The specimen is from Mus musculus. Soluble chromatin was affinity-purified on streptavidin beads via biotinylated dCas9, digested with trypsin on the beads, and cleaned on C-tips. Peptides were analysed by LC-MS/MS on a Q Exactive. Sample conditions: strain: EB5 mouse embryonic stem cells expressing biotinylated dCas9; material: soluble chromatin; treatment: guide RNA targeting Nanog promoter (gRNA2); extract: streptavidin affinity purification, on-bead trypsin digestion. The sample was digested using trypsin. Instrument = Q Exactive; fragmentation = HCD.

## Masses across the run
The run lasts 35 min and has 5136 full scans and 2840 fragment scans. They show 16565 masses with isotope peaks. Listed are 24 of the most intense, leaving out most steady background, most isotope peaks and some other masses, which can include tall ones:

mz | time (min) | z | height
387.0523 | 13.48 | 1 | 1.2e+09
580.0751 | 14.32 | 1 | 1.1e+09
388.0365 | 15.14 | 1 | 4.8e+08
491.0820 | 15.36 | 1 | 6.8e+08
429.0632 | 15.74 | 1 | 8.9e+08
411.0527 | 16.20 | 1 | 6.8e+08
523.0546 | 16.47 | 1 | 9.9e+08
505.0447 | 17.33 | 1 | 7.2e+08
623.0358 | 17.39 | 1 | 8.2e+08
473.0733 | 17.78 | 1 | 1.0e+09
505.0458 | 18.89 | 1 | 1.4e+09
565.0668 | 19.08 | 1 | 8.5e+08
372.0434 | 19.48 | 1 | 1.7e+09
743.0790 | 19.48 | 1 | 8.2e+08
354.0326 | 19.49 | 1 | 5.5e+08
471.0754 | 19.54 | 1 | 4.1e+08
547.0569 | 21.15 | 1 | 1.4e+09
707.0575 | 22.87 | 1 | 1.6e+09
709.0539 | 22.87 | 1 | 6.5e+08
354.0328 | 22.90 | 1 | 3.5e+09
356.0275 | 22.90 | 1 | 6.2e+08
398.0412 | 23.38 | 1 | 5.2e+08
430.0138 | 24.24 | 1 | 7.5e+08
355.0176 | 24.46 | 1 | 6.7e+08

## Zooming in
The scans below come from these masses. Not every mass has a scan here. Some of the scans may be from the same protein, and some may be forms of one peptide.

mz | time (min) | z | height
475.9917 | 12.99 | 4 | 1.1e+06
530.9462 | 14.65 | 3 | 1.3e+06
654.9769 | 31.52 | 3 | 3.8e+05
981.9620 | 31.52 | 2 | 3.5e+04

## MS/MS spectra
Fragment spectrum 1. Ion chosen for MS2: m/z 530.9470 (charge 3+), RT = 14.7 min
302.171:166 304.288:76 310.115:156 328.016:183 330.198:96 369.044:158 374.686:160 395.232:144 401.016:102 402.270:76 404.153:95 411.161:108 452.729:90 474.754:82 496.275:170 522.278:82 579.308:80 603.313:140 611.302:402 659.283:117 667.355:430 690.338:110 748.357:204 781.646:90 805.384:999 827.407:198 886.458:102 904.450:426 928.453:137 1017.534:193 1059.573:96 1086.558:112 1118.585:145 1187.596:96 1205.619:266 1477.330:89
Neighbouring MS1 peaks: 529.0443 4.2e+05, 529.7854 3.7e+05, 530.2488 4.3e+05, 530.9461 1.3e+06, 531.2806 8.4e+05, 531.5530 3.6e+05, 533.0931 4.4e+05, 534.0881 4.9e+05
Best match: AWKSTLVGHDTFTK
Confidence: secure
Protein: Streptavidin (P22629, Streptomyces avidinii), a common contaminant
Assignments: internal-STL at 302.171, internal-GHD at 310.115, y6(2+) at 374.686, y3 at 395.232, internal-GHDT at 411.161, y8(2+) at 452.729, y4 at 496.275, y11(2+) at 603.313, y5 at 611.302, y12(2+) at 667.355, y6 at 748.357, y7 at 805.384, y8 at 904.450, y9 at 1017.534, y10 at 1118.585, y11-H2O at 1187.596, y11 at 1205.619

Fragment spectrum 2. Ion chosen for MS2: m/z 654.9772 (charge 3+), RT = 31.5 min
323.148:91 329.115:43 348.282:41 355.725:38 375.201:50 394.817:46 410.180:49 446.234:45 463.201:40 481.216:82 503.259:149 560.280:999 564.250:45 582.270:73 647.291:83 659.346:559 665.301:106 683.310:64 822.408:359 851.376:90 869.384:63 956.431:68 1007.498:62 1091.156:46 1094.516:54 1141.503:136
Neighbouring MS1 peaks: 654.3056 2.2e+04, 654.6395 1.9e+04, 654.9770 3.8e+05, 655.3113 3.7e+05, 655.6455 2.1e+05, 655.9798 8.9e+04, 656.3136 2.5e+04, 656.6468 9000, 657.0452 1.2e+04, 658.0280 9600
Best match: NAHSATTWSGQYVGGAEAR
Confidence: secure
Protein: Streptavidin (P22629, Streptomyces avidinii), a common contaminant
Assignments: b3 at 323.148, y3 at 375.201, b4 at 410.180, y4 at 446.234, b5-H2O at 463.201, b5 at 481.216, y5 at 503.259, y6 at 560.280, b6-H2O at 564.250, b6 at 582.270, y7 at 659.346, b7-H2O at 665.301, b7 at 683.310, y8 at 822.408, b8-H2O at 851.376, b8 at 869.384, b9 at 956.431, y10 at 1007.498, y11 at 1094.516, b11 at 1141.503

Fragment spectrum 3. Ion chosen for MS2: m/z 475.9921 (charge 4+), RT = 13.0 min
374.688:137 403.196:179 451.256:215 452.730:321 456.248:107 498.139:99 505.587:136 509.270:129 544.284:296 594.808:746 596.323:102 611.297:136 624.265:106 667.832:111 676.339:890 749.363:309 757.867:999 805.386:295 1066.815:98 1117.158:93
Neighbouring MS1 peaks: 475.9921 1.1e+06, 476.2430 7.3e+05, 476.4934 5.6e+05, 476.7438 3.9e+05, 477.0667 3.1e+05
Best match: SVSLYYTGEKGQRQER
Confidence: probable
Protein: Nucleolin (Ncl, P09405)
Assignments: y7(2+) at 451.256, y12(3+) at 505.587, y9(2+) at 544.284, y10(2+) at 594.808, y11-NH3(2+) at 667.832, y11(2+) at 676.339, y12-NH3(2+) at 749.363, y12(2+) at 757.867

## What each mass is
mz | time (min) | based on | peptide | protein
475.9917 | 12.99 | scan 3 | SVSLYYTGEKGQRQER | Ncl
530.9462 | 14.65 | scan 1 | AWKSTLVGHDTFTK | Streptavidin (P22629) of Streptomyces avidinii, a contaminant
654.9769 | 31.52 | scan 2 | NAHSATTWSGQYVGGAEAR | Streptavidin (P22629) of Streptomyces avidinii, a contaminant
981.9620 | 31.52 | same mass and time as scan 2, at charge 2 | NAHSATTWSGQYVGGAEAR | Streptavidin (P22629) of Streptomyces avidinii, a contaminant

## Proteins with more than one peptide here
- Scans 1 and 2: 2 peptides of Streptavidin (P22629, Streptomyces avidinii), a common contaminant. These scans cover residues 109-127 and 143-156 of its 183 residues.